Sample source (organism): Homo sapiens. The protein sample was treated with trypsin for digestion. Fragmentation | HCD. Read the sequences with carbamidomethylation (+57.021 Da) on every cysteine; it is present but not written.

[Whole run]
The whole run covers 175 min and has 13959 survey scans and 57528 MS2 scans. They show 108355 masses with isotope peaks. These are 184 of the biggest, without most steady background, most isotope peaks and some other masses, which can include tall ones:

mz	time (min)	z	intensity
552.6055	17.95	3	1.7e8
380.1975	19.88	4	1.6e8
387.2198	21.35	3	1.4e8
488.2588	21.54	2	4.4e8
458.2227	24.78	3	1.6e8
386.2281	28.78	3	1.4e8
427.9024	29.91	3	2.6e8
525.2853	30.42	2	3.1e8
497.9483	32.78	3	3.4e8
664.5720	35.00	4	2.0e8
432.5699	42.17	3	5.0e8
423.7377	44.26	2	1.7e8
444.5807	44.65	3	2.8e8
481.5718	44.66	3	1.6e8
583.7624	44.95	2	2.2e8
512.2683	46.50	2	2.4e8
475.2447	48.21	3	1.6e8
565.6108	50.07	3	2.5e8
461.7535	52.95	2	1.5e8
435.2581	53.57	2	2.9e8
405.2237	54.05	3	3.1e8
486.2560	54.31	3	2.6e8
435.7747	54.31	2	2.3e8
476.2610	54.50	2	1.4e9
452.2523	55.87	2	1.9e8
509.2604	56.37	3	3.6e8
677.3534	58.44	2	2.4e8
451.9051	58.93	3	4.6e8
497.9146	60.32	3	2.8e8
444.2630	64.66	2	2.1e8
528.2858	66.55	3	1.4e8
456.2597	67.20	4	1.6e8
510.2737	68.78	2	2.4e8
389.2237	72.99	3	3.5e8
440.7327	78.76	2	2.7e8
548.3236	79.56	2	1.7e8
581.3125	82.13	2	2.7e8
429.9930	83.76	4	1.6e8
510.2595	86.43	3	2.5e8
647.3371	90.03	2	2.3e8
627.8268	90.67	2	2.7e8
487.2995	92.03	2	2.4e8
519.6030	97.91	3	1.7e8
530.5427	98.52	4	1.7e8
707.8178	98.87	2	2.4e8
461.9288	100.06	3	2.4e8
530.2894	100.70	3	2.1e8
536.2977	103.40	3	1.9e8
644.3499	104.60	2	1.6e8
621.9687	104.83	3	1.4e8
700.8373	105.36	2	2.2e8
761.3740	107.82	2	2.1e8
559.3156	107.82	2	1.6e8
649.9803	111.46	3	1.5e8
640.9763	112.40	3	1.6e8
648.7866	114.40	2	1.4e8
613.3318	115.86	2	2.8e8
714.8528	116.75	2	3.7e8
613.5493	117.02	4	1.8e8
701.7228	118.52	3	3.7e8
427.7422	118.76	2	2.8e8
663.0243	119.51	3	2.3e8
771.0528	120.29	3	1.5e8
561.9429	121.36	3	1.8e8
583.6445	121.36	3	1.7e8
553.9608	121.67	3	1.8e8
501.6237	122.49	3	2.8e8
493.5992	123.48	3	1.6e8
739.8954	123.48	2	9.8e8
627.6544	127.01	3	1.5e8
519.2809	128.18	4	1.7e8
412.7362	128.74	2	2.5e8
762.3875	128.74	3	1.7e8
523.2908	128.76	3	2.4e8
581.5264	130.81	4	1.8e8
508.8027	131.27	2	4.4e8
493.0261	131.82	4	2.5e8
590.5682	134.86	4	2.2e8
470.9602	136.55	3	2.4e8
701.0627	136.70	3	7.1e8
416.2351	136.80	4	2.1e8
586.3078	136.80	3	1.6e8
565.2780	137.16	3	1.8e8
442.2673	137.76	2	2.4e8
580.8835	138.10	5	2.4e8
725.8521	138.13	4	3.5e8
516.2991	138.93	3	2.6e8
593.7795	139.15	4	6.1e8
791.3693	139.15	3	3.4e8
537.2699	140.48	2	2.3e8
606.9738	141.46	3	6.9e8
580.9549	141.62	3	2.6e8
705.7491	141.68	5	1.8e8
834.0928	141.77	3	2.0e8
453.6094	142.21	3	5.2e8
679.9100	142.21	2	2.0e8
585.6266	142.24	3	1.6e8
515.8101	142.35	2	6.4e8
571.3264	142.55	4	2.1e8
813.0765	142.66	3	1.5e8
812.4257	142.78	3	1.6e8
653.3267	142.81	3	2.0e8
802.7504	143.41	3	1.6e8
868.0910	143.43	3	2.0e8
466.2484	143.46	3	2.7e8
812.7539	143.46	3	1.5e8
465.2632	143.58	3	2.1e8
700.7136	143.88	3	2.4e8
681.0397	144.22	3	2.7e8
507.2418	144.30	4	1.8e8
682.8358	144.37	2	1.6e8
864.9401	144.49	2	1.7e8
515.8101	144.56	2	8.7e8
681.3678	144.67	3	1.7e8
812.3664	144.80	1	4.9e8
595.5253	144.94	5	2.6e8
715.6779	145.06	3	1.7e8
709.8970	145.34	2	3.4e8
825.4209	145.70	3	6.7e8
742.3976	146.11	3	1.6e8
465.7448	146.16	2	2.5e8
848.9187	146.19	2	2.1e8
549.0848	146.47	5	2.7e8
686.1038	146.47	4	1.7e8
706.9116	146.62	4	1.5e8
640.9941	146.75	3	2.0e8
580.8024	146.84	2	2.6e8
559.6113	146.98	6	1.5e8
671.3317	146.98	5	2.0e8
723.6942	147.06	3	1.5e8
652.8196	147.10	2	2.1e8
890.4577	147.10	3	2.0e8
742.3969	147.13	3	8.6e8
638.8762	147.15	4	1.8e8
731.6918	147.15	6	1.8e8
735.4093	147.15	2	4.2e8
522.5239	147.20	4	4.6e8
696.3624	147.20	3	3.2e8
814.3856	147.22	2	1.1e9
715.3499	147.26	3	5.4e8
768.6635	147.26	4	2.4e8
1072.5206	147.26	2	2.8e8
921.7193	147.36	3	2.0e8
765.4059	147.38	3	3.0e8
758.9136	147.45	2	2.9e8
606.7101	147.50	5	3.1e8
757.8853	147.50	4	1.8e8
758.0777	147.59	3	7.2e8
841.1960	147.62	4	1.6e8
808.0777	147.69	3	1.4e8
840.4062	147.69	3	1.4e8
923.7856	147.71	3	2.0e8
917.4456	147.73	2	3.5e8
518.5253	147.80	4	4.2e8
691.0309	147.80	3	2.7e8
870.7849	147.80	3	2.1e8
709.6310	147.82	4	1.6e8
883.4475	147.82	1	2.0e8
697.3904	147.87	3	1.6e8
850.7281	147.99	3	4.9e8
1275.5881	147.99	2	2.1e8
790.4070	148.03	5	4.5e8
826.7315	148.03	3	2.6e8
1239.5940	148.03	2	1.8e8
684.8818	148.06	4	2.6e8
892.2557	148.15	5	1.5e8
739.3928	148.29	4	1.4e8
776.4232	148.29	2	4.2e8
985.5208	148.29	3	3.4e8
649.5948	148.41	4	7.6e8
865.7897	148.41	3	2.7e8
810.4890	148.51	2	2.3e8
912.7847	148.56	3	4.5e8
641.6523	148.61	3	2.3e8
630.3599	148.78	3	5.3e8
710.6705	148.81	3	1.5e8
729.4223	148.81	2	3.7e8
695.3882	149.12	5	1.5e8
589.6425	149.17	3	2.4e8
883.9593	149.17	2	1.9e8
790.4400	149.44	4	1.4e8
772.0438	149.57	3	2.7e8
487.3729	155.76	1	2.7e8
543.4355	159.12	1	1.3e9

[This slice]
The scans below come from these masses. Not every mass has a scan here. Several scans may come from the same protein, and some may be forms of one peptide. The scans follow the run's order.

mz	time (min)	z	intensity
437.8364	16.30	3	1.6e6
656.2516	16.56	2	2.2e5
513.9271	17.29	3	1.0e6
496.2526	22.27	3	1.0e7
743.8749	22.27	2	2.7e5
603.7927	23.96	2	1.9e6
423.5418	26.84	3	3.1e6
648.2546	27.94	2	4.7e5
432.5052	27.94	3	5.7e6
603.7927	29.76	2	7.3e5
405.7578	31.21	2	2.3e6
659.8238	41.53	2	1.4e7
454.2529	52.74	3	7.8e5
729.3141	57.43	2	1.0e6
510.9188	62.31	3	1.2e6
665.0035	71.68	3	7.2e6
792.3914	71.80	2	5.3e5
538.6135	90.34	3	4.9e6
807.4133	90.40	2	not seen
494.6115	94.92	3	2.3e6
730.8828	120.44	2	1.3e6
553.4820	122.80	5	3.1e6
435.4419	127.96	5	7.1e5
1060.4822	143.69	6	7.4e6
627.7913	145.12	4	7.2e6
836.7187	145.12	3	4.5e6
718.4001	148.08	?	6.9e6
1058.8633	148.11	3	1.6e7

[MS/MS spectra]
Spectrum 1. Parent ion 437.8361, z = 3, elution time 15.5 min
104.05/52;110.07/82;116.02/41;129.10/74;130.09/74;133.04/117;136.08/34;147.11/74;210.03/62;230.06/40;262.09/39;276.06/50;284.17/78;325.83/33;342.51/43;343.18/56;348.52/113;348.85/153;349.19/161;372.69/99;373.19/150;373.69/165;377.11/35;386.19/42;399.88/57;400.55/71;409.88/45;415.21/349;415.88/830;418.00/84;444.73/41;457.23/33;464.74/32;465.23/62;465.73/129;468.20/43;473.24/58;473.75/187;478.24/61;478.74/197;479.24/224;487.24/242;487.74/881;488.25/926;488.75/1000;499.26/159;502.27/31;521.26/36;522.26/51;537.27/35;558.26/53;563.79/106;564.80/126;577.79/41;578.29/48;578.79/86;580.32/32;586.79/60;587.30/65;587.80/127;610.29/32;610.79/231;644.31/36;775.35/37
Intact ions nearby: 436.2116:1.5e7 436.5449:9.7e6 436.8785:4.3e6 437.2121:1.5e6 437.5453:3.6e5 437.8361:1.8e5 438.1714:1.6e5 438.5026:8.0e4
Candidate: CDTCMM[Oxidation]NVHK 0.75; alternatively CDTCM[Oxidation]MNVHK 0.15
Fragment assignments for the leading candidate:
m/z 133.04: a1
m/z 110.07: immonium H
m/z 284.17: y2
m/z 129.10: y1-H2O
m/z 147.11: y1
m/z 130.09: y1-NH3
m/z 104.05: immonium M
m/z 276.06: b2
m/z 468.20: y7²⁺
m/z 775.35: y6
m/z 644.31: y5
m/z 377.11: b3
m/z 580.32: y5-CH4SO

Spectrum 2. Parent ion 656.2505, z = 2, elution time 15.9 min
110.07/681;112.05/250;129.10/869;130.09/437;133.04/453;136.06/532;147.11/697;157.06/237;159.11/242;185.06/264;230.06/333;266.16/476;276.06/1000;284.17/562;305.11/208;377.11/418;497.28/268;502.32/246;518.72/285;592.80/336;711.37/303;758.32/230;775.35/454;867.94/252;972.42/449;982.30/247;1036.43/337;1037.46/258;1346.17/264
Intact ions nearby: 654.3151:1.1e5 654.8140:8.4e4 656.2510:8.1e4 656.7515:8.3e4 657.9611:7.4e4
Candidate: CDTCMM[Oxidation]NVHK 0.60; alternatively CDTCM[Oxidation]MNVHK 0.40
Fragment assignments for the leading candidate:
m/z 276.06: b2
m/z 129.10: y1-H2O
m/z 147.11: y1
m/z 110.07: immonium H
m/z 284.17: y2
m/z 266.16: y2-H2O
m/z 775.35: y6
m/z 133.04: a1
m/z 130.09: y1-NH3
m/z 377.11: b3
m/z 1036.43: y8
m/z 518.72: y8²⁺
m/z 497.28: y4
m/z 758.32: y6-NH3

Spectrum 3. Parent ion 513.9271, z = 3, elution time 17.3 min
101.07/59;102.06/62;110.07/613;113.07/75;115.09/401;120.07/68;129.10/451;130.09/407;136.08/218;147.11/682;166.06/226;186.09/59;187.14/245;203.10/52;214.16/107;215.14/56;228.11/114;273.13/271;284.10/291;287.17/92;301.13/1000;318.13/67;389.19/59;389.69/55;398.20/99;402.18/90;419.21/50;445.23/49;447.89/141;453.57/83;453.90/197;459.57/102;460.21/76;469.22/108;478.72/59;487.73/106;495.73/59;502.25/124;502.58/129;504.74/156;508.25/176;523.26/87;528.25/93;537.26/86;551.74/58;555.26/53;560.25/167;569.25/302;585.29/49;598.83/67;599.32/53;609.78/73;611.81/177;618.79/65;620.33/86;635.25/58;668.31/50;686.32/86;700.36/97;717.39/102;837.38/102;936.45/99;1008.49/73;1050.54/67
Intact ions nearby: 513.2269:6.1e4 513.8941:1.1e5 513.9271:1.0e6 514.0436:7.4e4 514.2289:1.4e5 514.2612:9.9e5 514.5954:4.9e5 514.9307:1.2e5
Candidate: YHTINGHNAEVR[Deamidated]K 0.90
Fragment assignments:
m/z 301.13: b2
m/z 147.11: y1
m/z 110.07: immonium H
m/z 129.10: y1-H2O
m/z 130.09: y1-NH3
m/z 569.25: b10²⁺
m/z 273.13: a2
m/z 187.14: TI-CO internal
m/z 136.08: immonium Y
m/z 611.81: y11-NH3²⁺
m/z 508.25: parent-NH3³⁺
m/z 560.25: b10-H2O²⁺
m/z 504.74: b9²⁺
m/z 469.22: b8²⁺
m/z 459.57: y12³⁺
m/z 717.39: y6
m/z 700.36: y6-NH3
m/z 287.17: y2-NH3
m/z 402.18: b3
m/z 686.32: b6
m/z 620.33: y11²⁺
m/z 460.21: b8-H2O²⁺
m/z 1008.49: y9-NH3
m/z 609.78: b11-H2O²⁺
m/z 618.79: b11²⁺
m/z 102.06: immonium E
m/z 186.09: NA internal
m/z 495.73: b9-H2O²⁺
m/z 215.14: TI internal
m/z 419.21: y7-NH3²⁺
m/z 668.31: b6-H2O

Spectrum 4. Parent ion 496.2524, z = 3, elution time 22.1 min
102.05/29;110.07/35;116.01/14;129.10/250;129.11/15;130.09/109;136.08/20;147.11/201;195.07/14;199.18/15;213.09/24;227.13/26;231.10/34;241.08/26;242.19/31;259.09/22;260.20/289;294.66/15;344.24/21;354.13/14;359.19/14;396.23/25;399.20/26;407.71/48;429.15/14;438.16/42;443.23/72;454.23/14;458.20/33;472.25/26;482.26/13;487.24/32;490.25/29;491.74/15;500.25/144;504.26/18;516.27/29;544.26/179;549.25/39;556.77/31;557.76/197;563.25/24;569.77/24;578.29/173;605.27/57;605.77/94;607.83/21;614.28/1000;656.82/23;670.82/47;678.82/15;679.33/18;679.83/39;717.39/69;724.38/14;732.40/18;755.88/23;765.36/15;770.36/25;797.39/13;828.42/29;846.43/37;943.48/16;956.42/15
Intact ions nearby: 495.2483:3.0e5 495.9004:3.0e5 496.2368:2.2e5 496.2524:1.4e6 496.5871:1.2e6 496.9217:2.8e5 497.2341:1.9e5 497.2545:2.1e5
Candidate: RLGCGPEGERDIK 0.99
Fragment assignments:
m/z 614.28: b11²⁺
m/z 260.20: y2
m/z 129.10: y1-H2O
m/z 147.11: y1
m/z 544.26: b5
m/z 130.09: y1-NH3
m/z 605.77: b11-NH3²⁺
m/z 717.39: y6
m/z 605.27: b11-H2O²⁺
m/z 670.82: b12²⁺
m/z 846.43: y7
m/z 458.20: GERD internal
m/z 487.24: b4
m/z 556.77: b10²⁺
m/z 242.19: y2-H2O
m/z 102.05: immonium E
m/z 490.25: parent-H2O³⁺
m/z 516.27: a5
m/z 828.42: y7-H2O
m/z 472.25: y8²⁺
m/z 770.36: b7
m/z 656.82: y12-H2O²⁺
m/z 943.48: y8
m/z 129.11: a1
m/z 956.42: b9
m/z 359.19: y6²⁺

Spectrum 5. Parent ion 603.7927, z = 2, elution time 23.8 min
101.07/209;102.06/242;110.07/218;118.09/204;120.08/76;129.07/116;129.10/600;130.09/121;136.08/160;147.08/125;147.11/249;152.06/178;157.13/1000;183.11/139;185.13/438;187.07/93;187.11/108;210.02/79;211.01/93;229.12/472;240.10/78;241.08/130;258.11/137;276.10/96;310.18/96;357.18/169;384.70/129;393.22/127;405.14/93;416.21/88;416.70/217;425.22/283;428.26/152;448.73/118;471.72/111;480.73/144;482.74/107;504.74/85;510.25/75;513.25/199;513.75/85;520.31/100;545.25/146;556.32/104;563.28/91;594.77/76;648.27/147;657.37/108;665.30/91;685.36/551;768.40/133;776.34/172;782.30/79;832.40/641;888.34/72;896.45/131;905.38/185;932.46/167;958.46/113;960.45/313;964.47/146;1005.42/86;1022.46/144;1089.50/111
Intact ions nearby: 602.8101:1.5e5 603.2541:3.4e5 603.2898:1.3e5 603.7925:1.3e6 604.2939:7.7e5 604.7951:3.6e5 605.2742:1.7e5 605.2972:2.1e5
Candidate: ALSRQEM[Oxidation]QEV 0.99
Fragment assignments:
m/z 157.13: a2
m/z 832.40: b7
m/z 685.36: b6
m/z 229.12: y2-H2O
m/z 185.13: b2
m/z 960.45: b8
m/z 102.06: immonium E
m/z 416.70: b7²⁺
m/z 101.07: immonium Q
m/z 118.09: y1
m/z 357.18: y3-H2O
m/z 932.46: a8
m/z 428.26: b4
m/z 545.25: b9²⁺
m/z 480.73: b8²⁺
m/z 1022.46: y8
m/z 258.11: QE internal
m/z 768.40: b7-CH4SO
m/z 896.45: b8-CH4SO
m/z 958.46: y8-CH4SO
m/z 471.72: b8-H2O²⁺
m/z 1089.50: b9
m/z 657.37: a6
m/z 556.32: b5
m/z 276.10: M[Oxidation]Q internal
m/z 405.14: QEM[Oxidation] internal
m/z 1005.42: y8-NH3
m/z 240.10: QE-H2O internal

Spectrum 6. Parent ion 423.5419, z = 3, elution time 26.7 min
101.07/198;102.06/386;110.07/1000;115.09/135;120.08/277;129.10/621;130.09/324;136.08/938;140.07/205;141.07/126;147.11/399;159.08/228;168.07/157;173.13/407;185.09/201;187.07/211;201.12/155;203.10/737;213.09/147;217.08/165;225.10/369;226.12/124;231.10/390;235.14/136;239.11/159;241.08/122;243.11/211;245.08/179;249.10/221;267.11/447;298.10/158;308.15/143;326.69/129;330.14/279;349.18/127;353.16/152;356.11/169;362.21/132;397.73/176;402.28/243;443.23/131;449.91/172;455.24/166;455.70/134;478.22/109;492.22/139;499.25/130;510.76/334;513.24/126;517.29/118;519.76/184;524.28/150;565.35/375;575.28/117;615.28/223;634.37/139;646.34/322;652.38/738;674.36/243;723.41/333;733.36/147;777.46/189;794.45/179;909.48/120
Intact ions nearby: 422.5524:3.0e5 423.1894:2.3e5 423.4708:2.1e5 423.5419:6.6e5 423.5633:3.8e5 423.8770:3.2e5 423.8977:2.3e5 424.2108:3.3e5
Candidate: TEEDAASYVRK 0.99
Fragment assignments:
m/z 136.08: immonium Y
m/z 652.38: y5
m/z 203.10: a2
m/z 129.10: y1-H2O
m/z 147.11: y1
m/z 231.10: b2
m/z 102.06: immonium E
m/z 565.35: y4
m/z 510.76: y9-H2O²⁺
m/z 723.41: y6
m/z 130.09: y1-NH3
m/z 402.28: y3
m/z 519.76: y9²⁺
m/z 794.45: y7
m/z 397.73: y7²⁺
m/z 455.24: y8²⁺
m/z 213.09: b2-H2O
m/z 634.37: y5-H2O
m/z 362.21: y6²⁺
m/z 326.69: y5²⁺
m/z 909.48: y8
m/z 575.28: y10-H2O²⁺

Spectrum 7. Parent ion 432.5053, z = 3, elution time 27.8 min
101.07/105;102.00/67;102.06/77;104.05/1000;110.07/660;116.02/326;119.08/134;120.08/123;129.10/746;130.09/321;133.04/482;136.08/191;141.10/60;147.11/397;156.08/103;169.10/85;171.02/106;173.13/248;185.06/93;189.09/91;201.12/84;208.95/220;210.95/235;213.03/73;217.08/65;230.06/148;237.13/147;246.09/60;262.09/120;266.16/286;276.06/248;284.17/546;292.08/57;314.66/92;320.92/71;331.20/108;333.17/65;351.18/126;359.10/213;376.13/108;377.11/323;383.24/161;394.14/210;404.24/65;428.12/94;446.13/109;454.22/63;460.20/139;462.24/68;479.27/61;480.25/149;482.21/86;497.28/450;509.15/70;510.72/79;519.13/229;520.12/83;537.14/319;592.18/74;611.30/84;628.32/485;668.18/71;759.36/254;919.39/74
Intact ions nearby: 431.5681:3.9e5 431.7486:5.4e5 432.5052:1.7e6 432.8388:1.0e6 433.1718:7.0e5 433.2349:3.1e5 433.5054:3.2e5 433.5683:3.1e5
Candidate: CDTCMMNVHK 0.99
Fragment assignments:
m/z 104.05: immonium M
m/z 129.10: y1-H2O
m/z 110.07: immonium H
m/z 284.17: y2
m/z 628.32: y5
m/z 133.04: a1
m/z 497.28: y4
m/z 147.11: y1
m/z 377.11: b3
m/z 130.09: y1-NH3
m/z 537.14: b4
m/z 266.16: y2-H2O
m/z 759.36: y6
m/z 276.06: b2
m/z 519.13: b4-H2O
m/z 359.10: b3-H2O
m/z 383.24: y3
m/z 480.25: y4-NH3
m/z 237.13: VH internal
m/z 460.20: y7²⁺
m/z 351.18: NVH internal
m/z 262.09: TC internal
m/z 314.66: y5²⁺
m/z 189.09: DT-CO internal
m/z 611.30: y5-NH3
m/z 510.72: y8²⁺
m/z 919.39: y7
m/z 668.18: b5
m/z 509.15: a4
m/z 217.08: DT internal
m/z 246.09: MN internal
m/z 292.08: CM internal

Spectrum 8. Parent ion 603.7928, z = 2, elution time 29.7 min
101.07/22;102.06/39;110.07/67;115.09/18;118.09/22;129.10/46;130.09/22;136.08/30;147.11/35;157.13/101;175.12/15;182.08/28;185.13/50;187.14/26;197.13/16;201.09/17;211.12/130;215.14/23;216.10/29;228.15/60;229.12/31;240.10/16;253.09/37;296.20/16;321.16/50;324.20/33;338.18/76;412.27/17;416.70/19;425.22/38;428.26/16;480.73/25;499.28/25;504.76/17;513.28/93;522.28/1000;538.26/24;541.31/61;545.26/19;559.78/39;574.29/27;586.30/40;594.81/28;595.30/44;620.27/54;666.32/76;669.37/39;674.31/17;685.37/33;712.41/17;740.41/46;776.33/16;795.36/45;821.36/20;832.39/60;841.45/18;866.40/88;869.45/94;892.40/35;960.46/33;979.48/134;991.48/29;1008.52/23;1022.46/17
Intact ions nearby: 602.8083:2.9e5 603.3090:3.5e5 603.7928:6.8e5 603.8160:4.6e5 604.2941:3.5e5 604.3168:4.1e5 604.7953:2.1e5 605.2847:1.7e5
The same precursor as scan 5, but 6 min later. The peaks in common include that scan's b6, b7, b7²⁺, b8, b8²⁺, b9²⁺, y1 and y8.
Candidate: ALSRQEM[Oxidation]QEV 0.75
Fragment assignments:
m/z 157.13: a2
m/z 832.39: b7
m/z 185.13: b2
m/z 102.06: immonium E
m/z 685.37: b6
m/z 960.46: b8
m/z 229.12: y2-H2O
m/z 480.73: b8²⁺
m/z 118.09: y1
m/z 101.07: immonium Q
m/z 545.26: b9²⁺
m/z 416.70: b7²⁺
m/z 1022.46: y8
m/z 428.26: b4

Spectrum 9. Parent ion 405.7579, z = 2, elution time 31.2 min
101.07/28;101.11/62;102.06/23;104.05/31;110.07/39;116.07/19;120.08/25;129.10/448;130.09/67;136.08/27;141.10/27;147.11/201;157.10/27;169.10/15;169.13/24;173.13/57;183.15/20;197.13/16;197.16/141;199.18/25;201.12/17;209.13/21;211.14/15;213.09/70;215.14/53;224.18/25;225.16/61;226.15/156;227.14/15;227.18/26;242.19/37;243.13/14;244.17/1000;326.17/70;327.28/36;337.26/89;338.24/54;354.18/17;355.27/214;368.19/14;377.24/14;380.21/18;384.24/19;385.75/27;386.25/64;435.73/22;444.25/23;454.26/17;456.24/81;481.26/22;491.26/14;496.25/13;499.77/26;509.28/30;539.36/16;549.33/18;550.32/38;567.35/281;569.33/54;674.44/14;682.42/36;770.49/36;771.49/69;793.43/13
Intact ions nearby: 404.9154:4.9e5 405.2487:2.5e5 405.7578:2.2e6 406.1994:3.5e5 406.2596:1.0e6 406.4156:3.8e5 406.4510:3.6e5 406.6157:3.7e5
Candidate: KLIPDPK 0.98
Fragment assignments:
m/z 244.17: y2
m/z 129.10: y1-H2O
m/z 567.35: b5
m/z 355.27: b3
m/z 147.11: y1
m/z 226.15: y2-H2O
m/z 337.26: b3-H2O
m/z 456.24: y4
m/z 213.09: PD internal
m/z 326.17: IPD internal
m/z 130.09: y1-NH3
m/z 101.11: a1
m/z 225.16: b2-NH3
m/z 569.33: y5
m/z 338.24: b3-NH3
m/z 550.32: b5-NH3
m/z 242.19: b2
m/z 682.42: y6
m/z 327.28: a3
m/z 227.18: LI internal
m/z 224.18: b2-H2O
m/z 199.18: LI-CO internal
m/z 183.15: IP-CO internal
m/z 549.33: b5-H2O
m/z 539.36: a5
m/z 211.14: IP internal
m/z 227.14: y2-NH3

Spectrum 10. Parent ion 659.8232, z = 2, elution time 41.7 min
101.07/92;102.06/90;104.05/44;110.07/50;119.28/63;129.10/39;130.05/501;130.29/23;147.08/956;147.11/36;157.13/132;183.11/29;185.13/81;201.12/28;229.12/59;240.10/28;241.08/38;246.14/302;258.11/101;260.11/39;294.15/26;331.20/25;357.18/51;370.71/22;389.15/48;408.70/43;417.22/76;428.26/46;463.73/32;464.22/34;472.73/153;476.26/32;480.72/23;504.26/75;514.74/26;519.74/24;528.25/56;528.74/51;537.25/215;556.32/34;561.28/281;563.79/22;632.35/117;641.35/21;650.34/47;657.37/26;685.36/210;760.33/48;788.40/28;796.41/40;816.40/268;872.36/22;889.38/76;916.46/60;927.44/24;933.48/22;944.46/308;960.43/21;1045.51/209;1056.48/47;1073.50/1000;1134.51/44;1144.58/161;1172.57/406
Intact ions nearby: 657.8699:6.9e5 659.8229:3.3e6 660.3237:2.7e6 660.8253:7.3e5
Against scan 5, this peptide measures about 112.06 Da heavier. Shared peaks include that scan's b2, b4, b5 and b6. Shifted by that mass, divided by the ion's charge: scan 5's b7 to 944.46 (b8 here), b7²⁺ to 472.73 (b8²⁺ here), y8 to 1134.51 (y9 here).
Candidate: ALSRQEMQEVQ 0.99
Fragment assignments:
m/z 1073.50: b9
m/z 147.08: y1
m/z 130.05: y1-NH3
m/z 1172.57: b10
m/z 944.46: b8
m/z 246.14: y2
m/z 816.40: b7
m/z 537.25: b9²⁺
m/z 685.36: b6
m/z 1045.51: a9
m/z 1144.58: a10
m/z 472.73: b8²⁺
m/z 157.13: a2
m/z 258.11: QE internal
m/z 101.07: immonium Q
m/z 102.06: immonium E
m/z 185.13: b2
m/z 916.46: a8
m/z 229.12: y2-NH3
m/z 528.25: b9-H2O²⁺
m/z 357.18: y3-H2O
m/z 528.74: b9-NH3²⁺
m/z 389.15: QEM internal
m/z 1056.48: b9-NH3
m/z 428.26: b4
m/z 1134.51: y9
m/z 104.05: immonium M
m/z 408.70: b7²⁺
m/z 260.11: MQ internal
m/z 556.32: b5
m/z 464.22: b8-NH3²⁺
m/z 463.73: b8-H2O²⁺
m/z 183.11: LS-H2O internal
m/z 788.40: a7
m/z 240.10: QE-H2O internal
m/z 201.12: LS internal
m/z 657.37: a6
m/z 927.44: b8-NH3

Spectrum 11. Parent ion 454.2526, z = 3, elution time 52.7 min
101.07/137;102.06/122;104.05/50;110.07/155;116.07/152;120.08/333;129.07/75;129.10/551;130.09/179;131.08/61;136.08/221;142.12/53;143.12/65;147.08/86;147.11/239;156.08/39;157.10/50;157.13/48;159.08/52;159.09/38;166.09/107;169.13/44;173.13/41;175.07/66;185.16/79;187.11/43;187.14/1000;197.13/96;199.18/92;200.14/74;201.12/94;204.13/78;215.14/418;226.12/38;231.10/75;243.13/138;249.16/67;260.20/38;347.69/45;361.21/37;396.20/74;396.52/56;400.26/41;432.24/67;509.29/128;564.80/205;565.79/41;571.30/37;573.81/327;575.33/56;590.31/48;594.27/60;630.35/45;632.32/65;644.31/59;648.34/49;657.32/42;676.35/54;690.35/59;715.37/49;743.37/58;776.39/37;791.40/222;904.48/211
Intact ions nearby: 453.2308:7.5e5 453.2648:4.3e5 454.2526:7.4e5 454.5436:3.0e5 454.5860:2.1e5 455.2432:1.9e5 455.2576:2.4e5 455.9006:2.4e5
Candidate: TIEIITDRQSGK 0.99
Fragment assignments:
m/z 187.14: a2
m/z 129.10: y1-H2O
m/z 215.14: b2
m/z 573.81: y10²⁺
m/z 147.11: y1
m/z 791.40: y7
m/z 904.48: y8
m/z 564.80: y10-H2O²⁺
m/z 130.09: y1-NH3
m/z 243.13: IE internal
m/z 101.07: immonium Q
m/z 509.29: y9²⁺
m/z 102.06: immonium E
m/z 197.13: b2-H2O
m/z 204.13: y2
m/z 396.20: y7²⁺
m/z 690.35: y6
m/z 575.33: y5
m/z 630.35: y11²⁺
m/z 187.11: y2-NH3

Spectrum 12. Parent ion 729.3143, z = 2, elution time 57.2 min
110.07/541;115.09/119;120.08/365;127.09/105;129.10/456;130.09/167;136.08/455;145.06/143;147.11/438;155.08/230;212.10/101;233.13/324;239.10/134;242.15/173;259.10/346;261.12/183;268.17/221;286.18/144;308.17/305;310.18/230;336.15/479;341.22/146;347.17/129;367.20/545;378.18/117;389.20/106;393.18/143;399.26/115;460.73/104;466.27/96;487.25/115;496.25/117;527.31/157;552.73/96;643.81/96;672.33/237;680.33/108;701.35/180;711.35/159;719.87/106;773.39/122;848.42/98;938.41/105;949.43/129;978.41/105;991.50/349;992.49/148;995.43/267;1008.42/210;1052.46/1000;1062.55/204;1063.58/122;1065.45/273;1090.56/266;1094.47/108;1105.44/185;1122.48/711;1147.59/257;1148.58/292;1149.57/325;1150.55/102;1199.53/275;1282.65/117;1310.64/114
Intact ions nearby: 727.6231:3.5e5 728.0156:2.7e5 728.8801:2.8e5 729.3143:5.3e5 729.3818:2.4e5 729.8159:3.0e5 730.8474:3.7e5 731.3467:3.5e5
Candidate: SGNFGGSRNMGGPYG 0.99
Fragment assignments:
m/z 1052.46: y11
m/z 1122.48: b12
m/z 336.15: y3
m/z 136.08: immonium Y
m/z 120.08: immonium F
m/z 259.10: b3
m/z 1199.53: y12
m/z 1065.45: b11
m/z 995.43: y10
m/z 1008.42: b10
m/z 1105.44: b12-NH3
m/z 393.18: y4
m/z 145.06: b2
m/z 239.10: y2
m/z 978.41: y10-NH3
m/z 938.41: y9
m/z 212.10: GGP internal
m/z 552.73: b12-H2O²⁺

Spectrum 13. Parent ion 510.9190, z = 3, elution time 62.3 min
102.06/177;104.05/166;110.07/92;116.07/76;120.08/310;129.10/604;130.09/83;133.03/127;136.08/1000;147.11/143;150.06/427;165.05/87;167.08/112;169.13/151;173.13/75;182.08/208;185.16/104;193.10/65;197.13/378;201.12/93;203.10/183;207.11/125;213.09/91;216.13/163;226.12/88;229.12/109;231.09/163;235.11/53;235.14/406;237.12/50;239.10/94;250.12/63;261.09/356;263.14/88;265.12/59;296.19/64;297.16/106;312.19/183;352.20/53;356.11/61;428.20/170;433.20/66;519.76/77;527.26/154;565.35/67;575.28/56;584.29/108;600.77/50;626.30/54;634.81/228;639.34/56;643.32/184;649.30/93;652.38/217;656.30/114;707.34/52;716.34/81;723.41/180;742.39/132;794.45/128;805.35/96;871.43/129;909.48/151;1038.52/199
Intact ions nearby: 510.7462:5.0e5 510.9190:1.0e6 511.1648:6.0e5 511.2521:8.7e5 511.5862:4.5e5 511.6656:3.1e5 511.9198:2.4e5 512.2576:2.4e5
Relative to scan 6, this peptide measures about 262.13 Da heavier. Shared peaks include scan 6's y1, y4, y5, y6, y7, y8 and y9²⁺.
Candidate: VYTEEDAASYVRK 0.99
Fragment assignments:
m/z 136.08: immonium Y
m/z 129.10: y1-H2O
m/z 235.14: a2
m/z 634.81: y11²⁺
m/z 652.38: y5
m/z 1038.52: y9
m/z 723.41: y6
m/z 102.06: immonium E
m/z 909.48: y8
m/z 147.11: y1
m/z 794.45: y7
m/z 584.29: y10²⁺
m/z 263.14: b2
m/z 130.09: y1-NH3
m/z 716.34: y12²⁺
m/z 519.76: y9²⁺
m/z 565.35: y4
m/z 575.28: y10-H2O²⁺
m/z 626.30: y11-NH3²⁺
m/z 707.34: y12-H2O²⁺

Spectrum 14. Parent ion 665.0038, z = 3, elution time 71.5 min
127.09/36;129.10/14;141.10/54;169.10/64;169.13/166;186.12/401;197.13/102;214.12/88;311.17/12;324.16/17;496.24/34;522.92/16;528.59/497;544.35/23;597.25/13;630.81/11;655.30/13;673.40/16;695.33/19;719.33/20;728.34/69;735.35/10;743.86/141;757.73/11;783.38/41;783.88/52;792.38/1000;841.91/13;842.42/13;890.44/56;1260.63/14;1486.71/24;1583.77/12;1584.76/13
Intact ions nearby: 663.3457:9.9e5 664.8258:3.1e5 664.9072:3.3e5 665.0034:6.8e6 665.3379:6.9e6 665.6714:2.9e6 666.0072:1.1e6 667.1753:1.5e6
Candidate: NVPVPPEGSEANEELRQK 0.90
Fragment assignments:
m/z 792.38: y14²⁺
m/z 186.12: a2
m/z 169.13: VP-CO internal
m/z 743.86: y13²⁺
m/z 197.13: VP internal
m/z 214.12: b2
m/z 890.44: y16²⁺
m/z 783.88: y14-NH3²⁺
m/z 783.38: y14-H2O²⁺
m/z 1486.71: y13
m/z 544.35: y4
m/z 695.33: y12²⁺
m/z 324.16: PPE internal
m/z 673.40: y5
m/z 129.10: y1-H2O
m/z 597.25: PPEGSE internal
m/z 1583.77: y14
m/z 311.17: b3
m/z 630.81: y11²⁺
m/z 735.35: y13-NH3²⁺

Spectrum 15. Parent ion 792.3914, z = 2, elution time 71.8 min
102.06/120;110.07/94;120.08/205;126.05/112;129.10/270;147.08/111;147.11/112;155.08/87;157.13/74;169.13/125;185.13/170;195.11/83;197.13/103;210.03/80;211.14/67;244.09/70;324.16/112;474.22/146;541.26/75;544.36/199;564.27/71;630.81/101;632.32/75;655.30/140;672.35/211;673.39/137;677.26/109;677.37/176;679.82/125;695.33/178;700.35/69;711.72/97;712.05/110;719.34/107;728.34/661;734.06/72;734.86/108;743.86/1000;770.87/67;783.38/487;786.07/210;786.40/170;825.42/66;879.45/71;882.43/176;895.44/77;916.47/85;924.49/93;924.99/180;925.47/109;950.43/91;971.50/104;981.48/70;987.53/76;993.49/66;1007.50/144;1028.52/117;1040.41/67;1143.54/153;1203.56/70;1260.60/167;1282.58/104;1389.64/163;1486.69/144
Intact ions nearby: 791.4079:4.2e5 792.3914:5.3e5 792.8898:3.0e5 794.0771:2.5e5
Against scan 14, the neutral mass is about 409.22 Da lighter. Recurring here: that scan's y4, y5, y11²⁺, y12²⁺, y13 and y13²⁺.
Candidate: PPEGSEANEELRQK 0.90
Fragment assignments:
m/z 743.86: y13²⁺
m/z 783.38: parent-H2O²⁺
m/z 129.10: y1-H2O
m/z 544.36: y4
m/z 695.33: y12²⁺
m/z 1260.60: y11
m/z 1389.64: y12
m/z 1486.69: y13
m/z 655.30: b12²⁺
m/z 673.39: y5
m/z 102.06: immonium E
m/z 324.16: b3
m/z 147.11: y1
m/z 734.86: y13-H2O²⁺
m/z 719.34: b13²⁺
m/z 630.81: y11²⁺
m/z 916.47: y7
m/z 195.11: b2
m/z 987.53: y8
m/z 1040.41: b10

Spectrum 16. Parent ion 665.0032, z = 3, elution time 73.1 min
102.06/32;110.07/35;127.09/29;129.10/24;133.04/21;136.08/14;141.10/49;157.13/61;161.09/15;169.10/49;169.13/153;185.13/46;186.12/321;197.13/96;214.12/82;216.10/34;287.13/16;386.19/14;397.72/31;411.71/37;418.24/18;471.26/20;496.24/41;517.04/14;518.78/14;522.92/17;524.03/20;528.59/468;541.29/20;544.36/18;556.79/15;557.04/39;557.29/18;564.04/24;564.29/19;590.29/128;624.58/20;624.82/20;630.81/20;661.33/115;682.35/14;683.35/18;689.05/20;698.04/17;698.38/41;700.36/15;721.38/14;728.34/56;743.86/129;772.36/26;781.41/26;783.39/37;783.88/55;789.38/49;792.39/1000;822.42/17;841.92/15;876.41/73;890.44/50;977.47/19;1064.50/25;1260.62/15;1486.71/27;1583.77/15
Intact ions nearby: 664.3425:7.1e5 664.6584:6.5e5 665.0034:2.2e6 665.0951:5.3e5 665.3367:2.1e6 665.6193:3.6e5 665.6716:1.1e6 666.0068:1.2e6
Same precursor as scan 14, but 2 min later. Shared peaks include scan 14's b2, y4, y11²⁺, y13, y13²⁺, y14, y14²⁺ and y16²⁺.
Candidate: NVPVPPEGSEANEELRQK 0.90
Fragment assignments:
m/z 792.39: y14²⁺
m/z 186.12: a2
m/z 169.13: VP-CO internal
m/z 743.86: y13²⁺
m/z 197.13: VP internal
m/z 214.12: b2
m/z 783.88: y14-NH3²⁺
m/z 890.44: y16²⁺
m/z 783.39: y14-H2O²⁺
m/z 102.06: immonium E
m/z 1486.71: y13
m/z 129.10: y1-H2O
m/z 630.81: y11²⁺
m/z 544.36: y4
m/z 1583.77: y14
m/z 841.92: y15²⁺
m/z 1260.62: y11

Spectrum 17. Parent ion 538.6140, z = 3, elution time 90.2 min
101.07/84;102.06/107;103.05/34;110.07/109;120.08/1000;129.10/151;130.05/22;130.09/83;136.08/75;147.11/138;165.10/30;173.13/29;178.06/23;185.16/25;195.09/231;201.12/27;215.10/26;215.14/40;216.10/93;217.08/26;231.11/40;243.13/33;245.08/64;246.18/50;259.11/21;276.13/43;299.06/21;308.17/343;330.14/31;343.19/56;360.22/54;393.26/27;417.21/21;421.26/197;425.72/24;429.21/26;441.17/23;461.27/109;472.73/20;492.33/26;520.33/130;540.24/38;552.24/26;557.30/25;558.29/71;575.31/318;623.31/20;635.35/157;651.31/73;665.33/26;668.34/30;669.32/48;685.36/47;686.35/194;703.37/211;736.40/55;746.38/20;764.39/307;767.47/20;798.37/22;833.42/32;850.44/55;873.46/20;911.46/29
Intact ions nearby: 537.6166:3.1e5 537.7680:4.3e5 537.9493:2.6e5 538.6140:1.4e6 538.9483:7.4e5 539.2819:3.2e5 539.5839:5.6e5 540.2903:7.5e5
Candidate: GHIIVDEFQNTNVK 0.99
Fragment assignments:
m/z 120.08: immonium F
m/z 308.17: b3
m/z 575.31: y5
m/z 764.39: b7
m/z 195.09: b2
m/z 703.37: y6
m/z 421.26: b4
m/z 686.35: y6-NH3
m/z 635.35: b6
m/z 129.10: y1-H2O
m/z 147.11: y1
m/z 520.33: b5
m/z 461.27: y4
m/z 110.07: immonium H
m/z 102.06: immonium E
m/z 216.10: NT internal
m/z 101.07: immonium Q
m/z 130.09: y1-NH3
m/z 558.29: y5-NH3
m/z 245.08: DE internal
m/z 343.19: y6-H2O²⁺
m/z 850.44: y7
m/z 736.40: a7
m/z 360.22: y3
m/z 246.18: y2
m/z 685.36: y6-H2O
m/z 276.13: FQ internal
m/z 330.14: NTN internal
m/z 911.46: b8
m/z 393.26: a4
m/z 217.08: DE-CO internal
m/z 429.21: NTNV internal
m/z 492.33: a5
m/z 215.10: VD internal
m/z 557.30: y5-H2O
m/z 425.72: y7²⁺
m/z 417.21: y7-NH3²⁺
m/z 746.38: b7-H2O

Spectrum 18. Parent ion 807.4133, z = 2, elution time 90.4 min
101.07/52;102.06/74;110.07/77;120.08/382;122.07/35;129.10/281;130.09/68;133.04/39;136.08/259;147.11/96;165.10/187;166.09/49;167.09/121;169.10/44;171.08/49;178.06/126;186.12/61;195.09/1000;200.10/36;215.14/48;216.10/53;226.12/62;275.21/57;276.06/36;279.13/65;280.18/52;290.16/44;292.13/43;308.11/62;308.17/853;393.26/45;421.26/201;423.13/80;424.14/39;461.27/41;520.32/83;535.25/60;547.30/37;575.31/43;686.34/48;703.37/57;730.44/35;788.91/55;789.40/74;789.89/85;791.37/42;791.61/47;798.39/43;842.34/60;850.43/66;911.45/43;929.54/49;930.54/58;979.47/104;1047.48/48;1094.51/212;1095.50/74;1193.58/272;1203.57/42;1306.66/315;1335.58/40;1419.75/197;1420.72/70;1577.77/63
The same neutral mass as scan 17, at another charge and at about the same time. Shared peaks include scan 17's b4, b5, b8, y1, y4, y5, y6 and y7.
Candidate: GHIIVDEFQNTNVK 0.99
Fragment assignments:
m/z 195.09: b2
m/z 308.17: b3
m/z 120.08: immonium F
m/z 1306.66: y11
m/z 129.10: y1-H2O
m/z 1193.58: y10
m/z 1094.51: y9
m/z 421.26: b4
m/z 1419.75: y12
m/z 167.09: a2
m/z 979.47: y8
m/z 147.11: y1
m/z 520.32: b5
m/z 110.07: immonium H
m/z 102.06: immonium E
m/z 130.09: y1-NH3
m/z 850.43: y7
m/z 703.37: y6
m/z 216.10: NT internal
m/z 280.18: a3
m/z 101.07: immonium Q
m/z 686.34: y6-NH3
m/z 393.26: a4
m/z 290.16: b3-H2O
m/z 911.45: b8
m/z 575.31: y5
m/z 461.27: y4
Looks chimeric with: FCDYGKAPGAEEYAQQDVLKK (3+, m/z 806.39): y2 275.21, b2 308.11, b3 423.13, y6 730.44, b7 842.34, y8 929.54

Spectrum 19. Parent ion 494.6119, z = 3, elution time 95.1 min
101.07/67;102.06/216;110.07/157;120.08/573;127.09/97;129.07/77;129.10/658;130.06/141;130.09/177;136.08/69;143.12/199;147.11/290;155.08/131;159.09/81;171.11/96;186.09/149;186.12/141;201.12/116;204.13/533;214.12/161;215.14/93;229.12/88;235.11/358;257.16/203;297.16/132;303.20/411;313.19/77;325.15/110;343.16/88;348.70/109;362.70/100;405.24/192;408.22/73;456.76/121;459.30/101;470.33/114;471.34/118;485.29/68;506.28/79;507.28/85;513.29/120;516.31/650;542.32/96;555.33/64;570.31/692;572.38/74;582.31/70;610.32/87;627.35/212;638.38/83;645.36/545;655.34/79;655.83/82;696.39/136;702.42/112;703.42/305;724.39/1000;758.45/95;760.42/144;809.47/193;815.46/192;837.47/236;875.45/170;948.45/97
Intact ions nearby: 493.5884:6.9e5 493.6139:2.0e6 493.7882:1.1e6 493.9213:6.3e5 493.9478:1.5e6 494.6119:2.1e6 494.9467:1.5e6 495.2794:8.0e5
Candidate: VRAWGPGLEGGVVGK 0.99
Fragment assignments:
m/z 724.39: b7
m/z 570.31: b5
m/z 129.10: y1-H2O
m/z 516.31: y6
m/z 120.08: b2-NH3²⁺
m/z 645.36: y7
m/z 204.13: y2
m/z 303.20: y3
m/z 147.11: y1
m/z 837.47: b8
m/z 102.06: immonium E
m/z 627.35: y7-H2O
m/z 143.12: GL-CO internal
m/z 809.47: a8
m/z 815.46: y9
m/z 130.09: y1-NH3
m/z 214.12: GGV internal
m/z 186.12: y2-H2O
m/z 696.39: a7
m/z 155.08: GP internal
m/z 456.76: y10²⁺
m/z 513.29: b4
m/z 459.30: y5
m/z 362.70: b7²⁺
m/z 127.09: GP-CO internal
m/z 171.11: GL internal
m/z 542.32: a5
m/z 343.16: EGGV internal
m/z 159.09: immonium W
m/z 313.19: GGVV internal
m/z 485.29: a4

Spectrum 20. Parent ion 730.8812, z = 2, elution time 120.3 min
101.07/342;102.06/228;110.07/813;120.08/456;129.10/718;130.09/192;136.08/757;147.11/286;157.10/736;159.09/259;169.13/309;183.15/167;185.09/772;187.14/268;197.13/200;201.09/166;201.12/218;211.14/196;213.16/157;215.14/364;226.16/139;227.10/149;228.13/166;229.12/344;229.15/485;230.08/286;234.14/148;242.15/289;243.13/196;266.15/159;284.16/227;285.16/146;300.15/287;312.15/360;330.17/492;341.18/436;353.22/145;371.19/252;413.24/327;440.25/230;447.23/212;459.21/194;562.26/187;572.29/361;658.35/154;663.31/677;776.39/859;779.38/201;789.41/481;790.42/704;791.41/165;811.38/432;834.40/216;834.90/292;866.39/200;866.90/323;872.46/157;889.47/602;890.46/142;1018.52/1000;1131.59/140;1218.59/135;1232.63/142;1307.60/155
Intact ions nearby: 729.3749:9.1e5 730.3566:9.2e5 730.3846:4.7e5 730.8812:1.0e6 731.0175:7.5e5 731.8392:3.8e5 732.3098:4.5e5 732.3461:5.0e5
Candidate: IDTIEIITDRQSG 0.99
Fragment assignments:
m/z 1018.52: y9
m/z 776.39: y7
m/z 663.31: y6
m/z 889.47: y8
m/z 330.17: b3
m/z 572.29: b5
m/z 312.15: b3-H2O
m/z 229.12: b2
m/z 101.07: immonium Q
m/z 102.06: immonium E
m/z 201.12: a2
m/z 447.23: y4
m/z 459.21: DTIE internal
m/z 562.26: y5

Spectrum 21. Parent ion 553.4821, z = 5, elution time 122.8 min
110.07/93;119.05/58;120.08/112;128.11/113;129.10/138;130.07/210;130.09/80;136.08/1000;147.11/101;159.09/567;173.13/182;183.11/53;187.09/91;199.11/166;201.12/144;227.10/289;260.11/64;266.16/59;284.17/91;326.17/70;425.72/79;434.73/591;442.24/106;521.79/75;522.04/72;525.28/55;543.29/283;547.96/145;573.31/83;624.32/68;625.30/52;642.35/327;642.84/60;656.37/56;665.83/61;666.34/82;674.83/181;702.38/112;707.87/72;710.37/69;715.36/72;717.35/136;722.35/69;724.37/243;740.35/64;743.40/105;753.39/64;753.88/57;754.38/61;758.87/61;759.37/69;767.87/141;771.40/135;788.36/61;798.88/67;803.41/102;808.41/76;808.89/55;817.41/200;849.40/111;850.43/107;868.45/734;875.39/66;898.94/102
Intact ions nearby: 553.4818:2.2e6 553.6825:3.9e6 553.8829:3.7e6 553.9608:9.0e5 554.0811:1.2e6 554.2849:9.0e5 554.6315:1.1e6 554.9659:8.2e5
Candidate: VTANNDKNRTFSVWYVPEVTGTHK 0.99
Fragment assignments:
m/z 136.08: immonium Y
m/z 868.45: y8
m/z 434.73: y8²⁺
m/z 159.09: immonium W
m/z 642.35: y6
m/z 227.10: PE internal
m/z 543.29: y5
m/z 724.37: b13²⁺
m/z 817.41: b14²⁺
m/z 173.13: a2
m/z 674.83: b12²⁺
m/z 199.11: PE-CO internal
m/z 201.12: b2
m/z 129.10: y1-H2O
m/z 771.40: y7
m/z 120.08: immonium F
m/z 850.43: y8-H2O
m/z 442.24: y4
m/z 898.94: b15²⁺
m/z 147.11: y1
m/z 110.07: immonium H
m/z 284.17: y2
m/z 130.09: y1-NH3
m/z 425.72: y8-H2O²⁺
m/z 808.41: b14-H2O²⁺
m/z 715.36: b13-H2O²⁺
m/z 326.17: VPE internal
m/z 753.39: y7-H2O
m/z 665.83: b12-H2O²⁺
m/z 754.38: y7-NH3
m/z 266.16: y2-H2O
m/z 525.28: y5-H2O
m/z 808.89: b14-NH3²⁺
m/z 183.11: b2-H2O

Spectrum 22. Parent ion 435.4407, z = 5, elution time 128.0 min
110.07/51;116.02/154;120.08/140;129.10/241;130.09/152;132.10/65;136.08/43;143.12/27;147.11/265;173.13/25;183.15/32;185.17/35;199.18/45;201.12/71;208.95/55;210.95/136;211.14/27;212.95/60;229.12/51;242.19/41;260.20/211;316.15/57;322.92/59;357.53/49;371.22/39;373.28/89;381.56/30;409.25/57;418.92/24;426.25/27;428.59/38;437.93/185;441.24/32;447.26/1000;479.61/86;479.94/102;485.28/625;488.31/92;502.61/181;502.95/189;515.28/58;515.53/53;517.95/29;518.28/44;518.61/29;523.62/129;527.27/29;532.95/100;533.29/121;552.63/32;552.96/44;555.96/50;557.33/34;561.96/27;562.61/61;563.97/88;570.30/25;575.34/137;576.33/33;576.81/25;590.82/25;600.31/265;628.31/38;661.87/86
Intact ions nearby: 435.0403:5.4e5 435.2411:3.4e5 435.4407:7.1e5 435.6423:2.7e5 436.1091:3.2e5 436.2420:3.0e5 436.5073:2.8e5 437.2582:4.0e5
Candidate: LDRPRFERVLGPCSDILK isolated at M+2 0.99
Fragment assignments:
m/z 447.26: b11³⁺
m/z 600.31: b15³⁺
m/z 147.11: y1
m/z 129.10: y1-H2O
m/z 260.20: y2
m/z 130.09: y1-NH3
m/z 120.08: immonium F
m/z 575.34: y5
m/z 533.29: b13³⁺ 13C
m/z 479.94: b12³⁺ 13C
m/z 532.95: b13³⁺
m/z 488.31: y4
m/z 373.28: y3
m/z 479.61: b12³⁺
m/z 661.87: b11-NH3²⁺
m/z 201.12: a2
m/z 316.15: SDI internal
m/z 229.12: b2
m/z 357.53: b8³⁺
m/z 242.19: y2-H2O
m/z 557.33: y5-H2O
m/z 576.33: b9-H2O²⁺
m/z 561.96: b14³⁺
m/z 576.81: b9-NH3²⁺

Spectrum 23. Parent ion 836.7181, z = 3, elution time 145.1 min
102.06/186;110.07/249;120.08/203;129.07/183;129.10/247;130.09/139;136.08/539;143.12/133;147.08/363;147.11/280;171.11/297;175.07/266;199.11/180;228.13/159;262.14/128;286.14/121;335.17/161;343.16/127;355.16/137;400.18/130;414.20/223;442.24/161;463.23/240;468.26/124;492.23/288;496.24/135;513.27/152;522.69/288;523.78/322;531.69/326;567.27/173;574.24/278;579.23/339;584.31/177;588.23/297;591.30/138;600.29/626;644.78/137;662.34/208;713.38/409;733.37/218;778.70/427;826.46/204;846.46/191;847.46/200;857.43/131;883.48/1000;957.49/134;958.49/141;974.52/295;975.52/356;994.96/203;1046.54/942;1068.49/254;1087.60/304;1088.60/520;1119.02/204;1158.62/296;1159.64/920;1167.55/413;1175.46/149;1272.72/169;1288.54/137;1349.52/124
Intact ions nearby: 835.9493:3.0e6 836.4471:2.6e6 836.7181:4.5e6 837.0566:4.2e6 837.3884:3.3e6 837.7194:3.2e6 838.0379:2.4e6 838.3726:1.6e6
Candidate: SSPTFCDHCGSLLYGLIHQGMK 0.99
Fragment assignments:
m/z 883.48: y8
m/z 1046.54: y9
m/z 1159.64: y10
m/z 600.29: y5
m/z 136.08: immonium Y
m/z 778.70: y20³⁺
m/z 1167.55: y20²⁺
m/z 713.38: y6
m/z 147.08: a2
m/z 523.78: y9²⁺
m/z 171.11: GL internal
m/z 147.11: y1
m/z 175.07: b2
m/z 1068.49: y18²⁺
m/z 110.07: immonium H
m/z 129.10: y1-H2O
m/z 463.23: y4
m/z 1119.02: y19²⁺
m/z 826.46: y7
m/z 120.08: immonium F
m/z 994.96: y17²⁺
m/z 199.11: PT internal
m/z 1272.72: y11
m/z 442.24: y8²⁺
m/z 335.17: y3
m/z 130.09: y1-NH3
m/z 355.16: b4-H2O
m/z 143.12: GL-CO internal
m/z 857.43: y15²⁺
m/z 1349.52: b12
m/z 286.14: SPT internal

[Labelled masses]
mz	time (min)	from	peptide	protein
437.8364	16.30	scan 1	CDTCMM[Oxidation]NVHK (site uncertain)	PRKCB
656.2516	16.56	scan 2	CDTCMM[Oxidation]NVHK (site uncertain)	PRKCB
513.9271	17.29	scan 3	YHTINGHNAEVR[Deamidated]K	HNRNPA2B1
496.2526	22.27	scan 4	RLGCGPEGERDIK	PRKCB
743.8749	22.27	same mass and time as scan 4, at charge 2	RLGCGPEGERDIK	PRKCB
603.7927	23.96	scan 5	ALSRQEM[Oxidation]QEV	HNRNPA2B1
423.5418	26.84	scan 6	TEEDAASYVRK	PRKAR1A
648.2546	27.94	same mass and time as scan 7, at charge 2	CDTCMMNVHK	PRKCB
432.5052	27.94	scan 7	CDTCMMNVHK	PRKCB
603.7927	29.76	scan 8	ALSRQEM[Oxidation]QEV (uncertain)	HNRNPA2B1, if the peptide is right
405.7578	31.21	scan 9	KLIPDPK	PRKCB (or a close relative)
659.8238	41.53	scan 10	ALSRQEMQEVQ	HNRNPA2B1
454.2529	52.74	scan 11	TIEIITDRQSGK	HNRNPA2B1
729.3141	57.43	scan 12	SGNFGGSRNMGGPYG	HNRNPA2B1
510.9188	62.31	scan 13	VYTEEDAASYVRK	PRKAR1A
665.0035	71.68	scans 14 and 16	NVPVPPEGSEANEELRQK	PRKCB
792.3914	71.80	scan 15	PPEGSEANEELRQK	PRKCB
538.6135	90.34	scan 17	GHIIVDEFQNTNVK	GSR
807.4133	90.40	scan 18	GHIIVDEFQNTNVK	GSR
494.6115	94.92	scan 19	VRAWGPGLEGGVVGK	FLNA
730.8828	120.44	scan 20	IDTIEIITDRQSG	HNRNPA2B1
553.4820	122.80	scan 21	VTANNDKNRTFSVWYVPEVTGTHK	FLNA
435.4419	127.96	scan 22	LDRPRFERVLGPCSDILK isolated at M+2	PRKAR1A
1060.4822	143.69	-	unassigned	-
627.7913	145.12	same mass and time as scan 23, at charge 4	SSPTFCDHCGSLLYGLIHQGMK	PRKCB
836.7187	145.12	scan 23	SSPTFCDHCGSLLYGLIHQGMK	PRKCB
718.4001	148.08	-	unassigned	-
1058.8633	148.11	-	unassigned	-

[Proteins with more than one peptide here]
- Scans 1, 2, 4, 7, 9, 14, 15, 16 and 23: 6 peptides of Protein kinase C beta type (PRKCB, P05771). These scans cover residues 110-141, 199-205, 287-304 and 583-595 of its 671 residues. 1 of the peptides could also come from a close relative.
- Scans 3, 5, 10, 11, 12 and 20: 6 peptides of Heterogeneous nuclear ribonucleoproteins A2/B1 (HNRNPA2B1, P22626). These scans cover residues 138-151, 174-197 and 318-332 of its 353 residues. Scan 8 may belong here too.
- Scans 6, 13 and 22: 3 peptides of cAMP-dependent protein kinase type I-alpha regulatory subunit (PRKAR1A, P10644). These scans cover residues 104-116 and 350-367 of its 381 residues.
- Scans 19 and 21: 2 peptides of Filamin-A (FLNA, P21333). These scans cover residues 332-355 and 579-593 of its 2647 residues.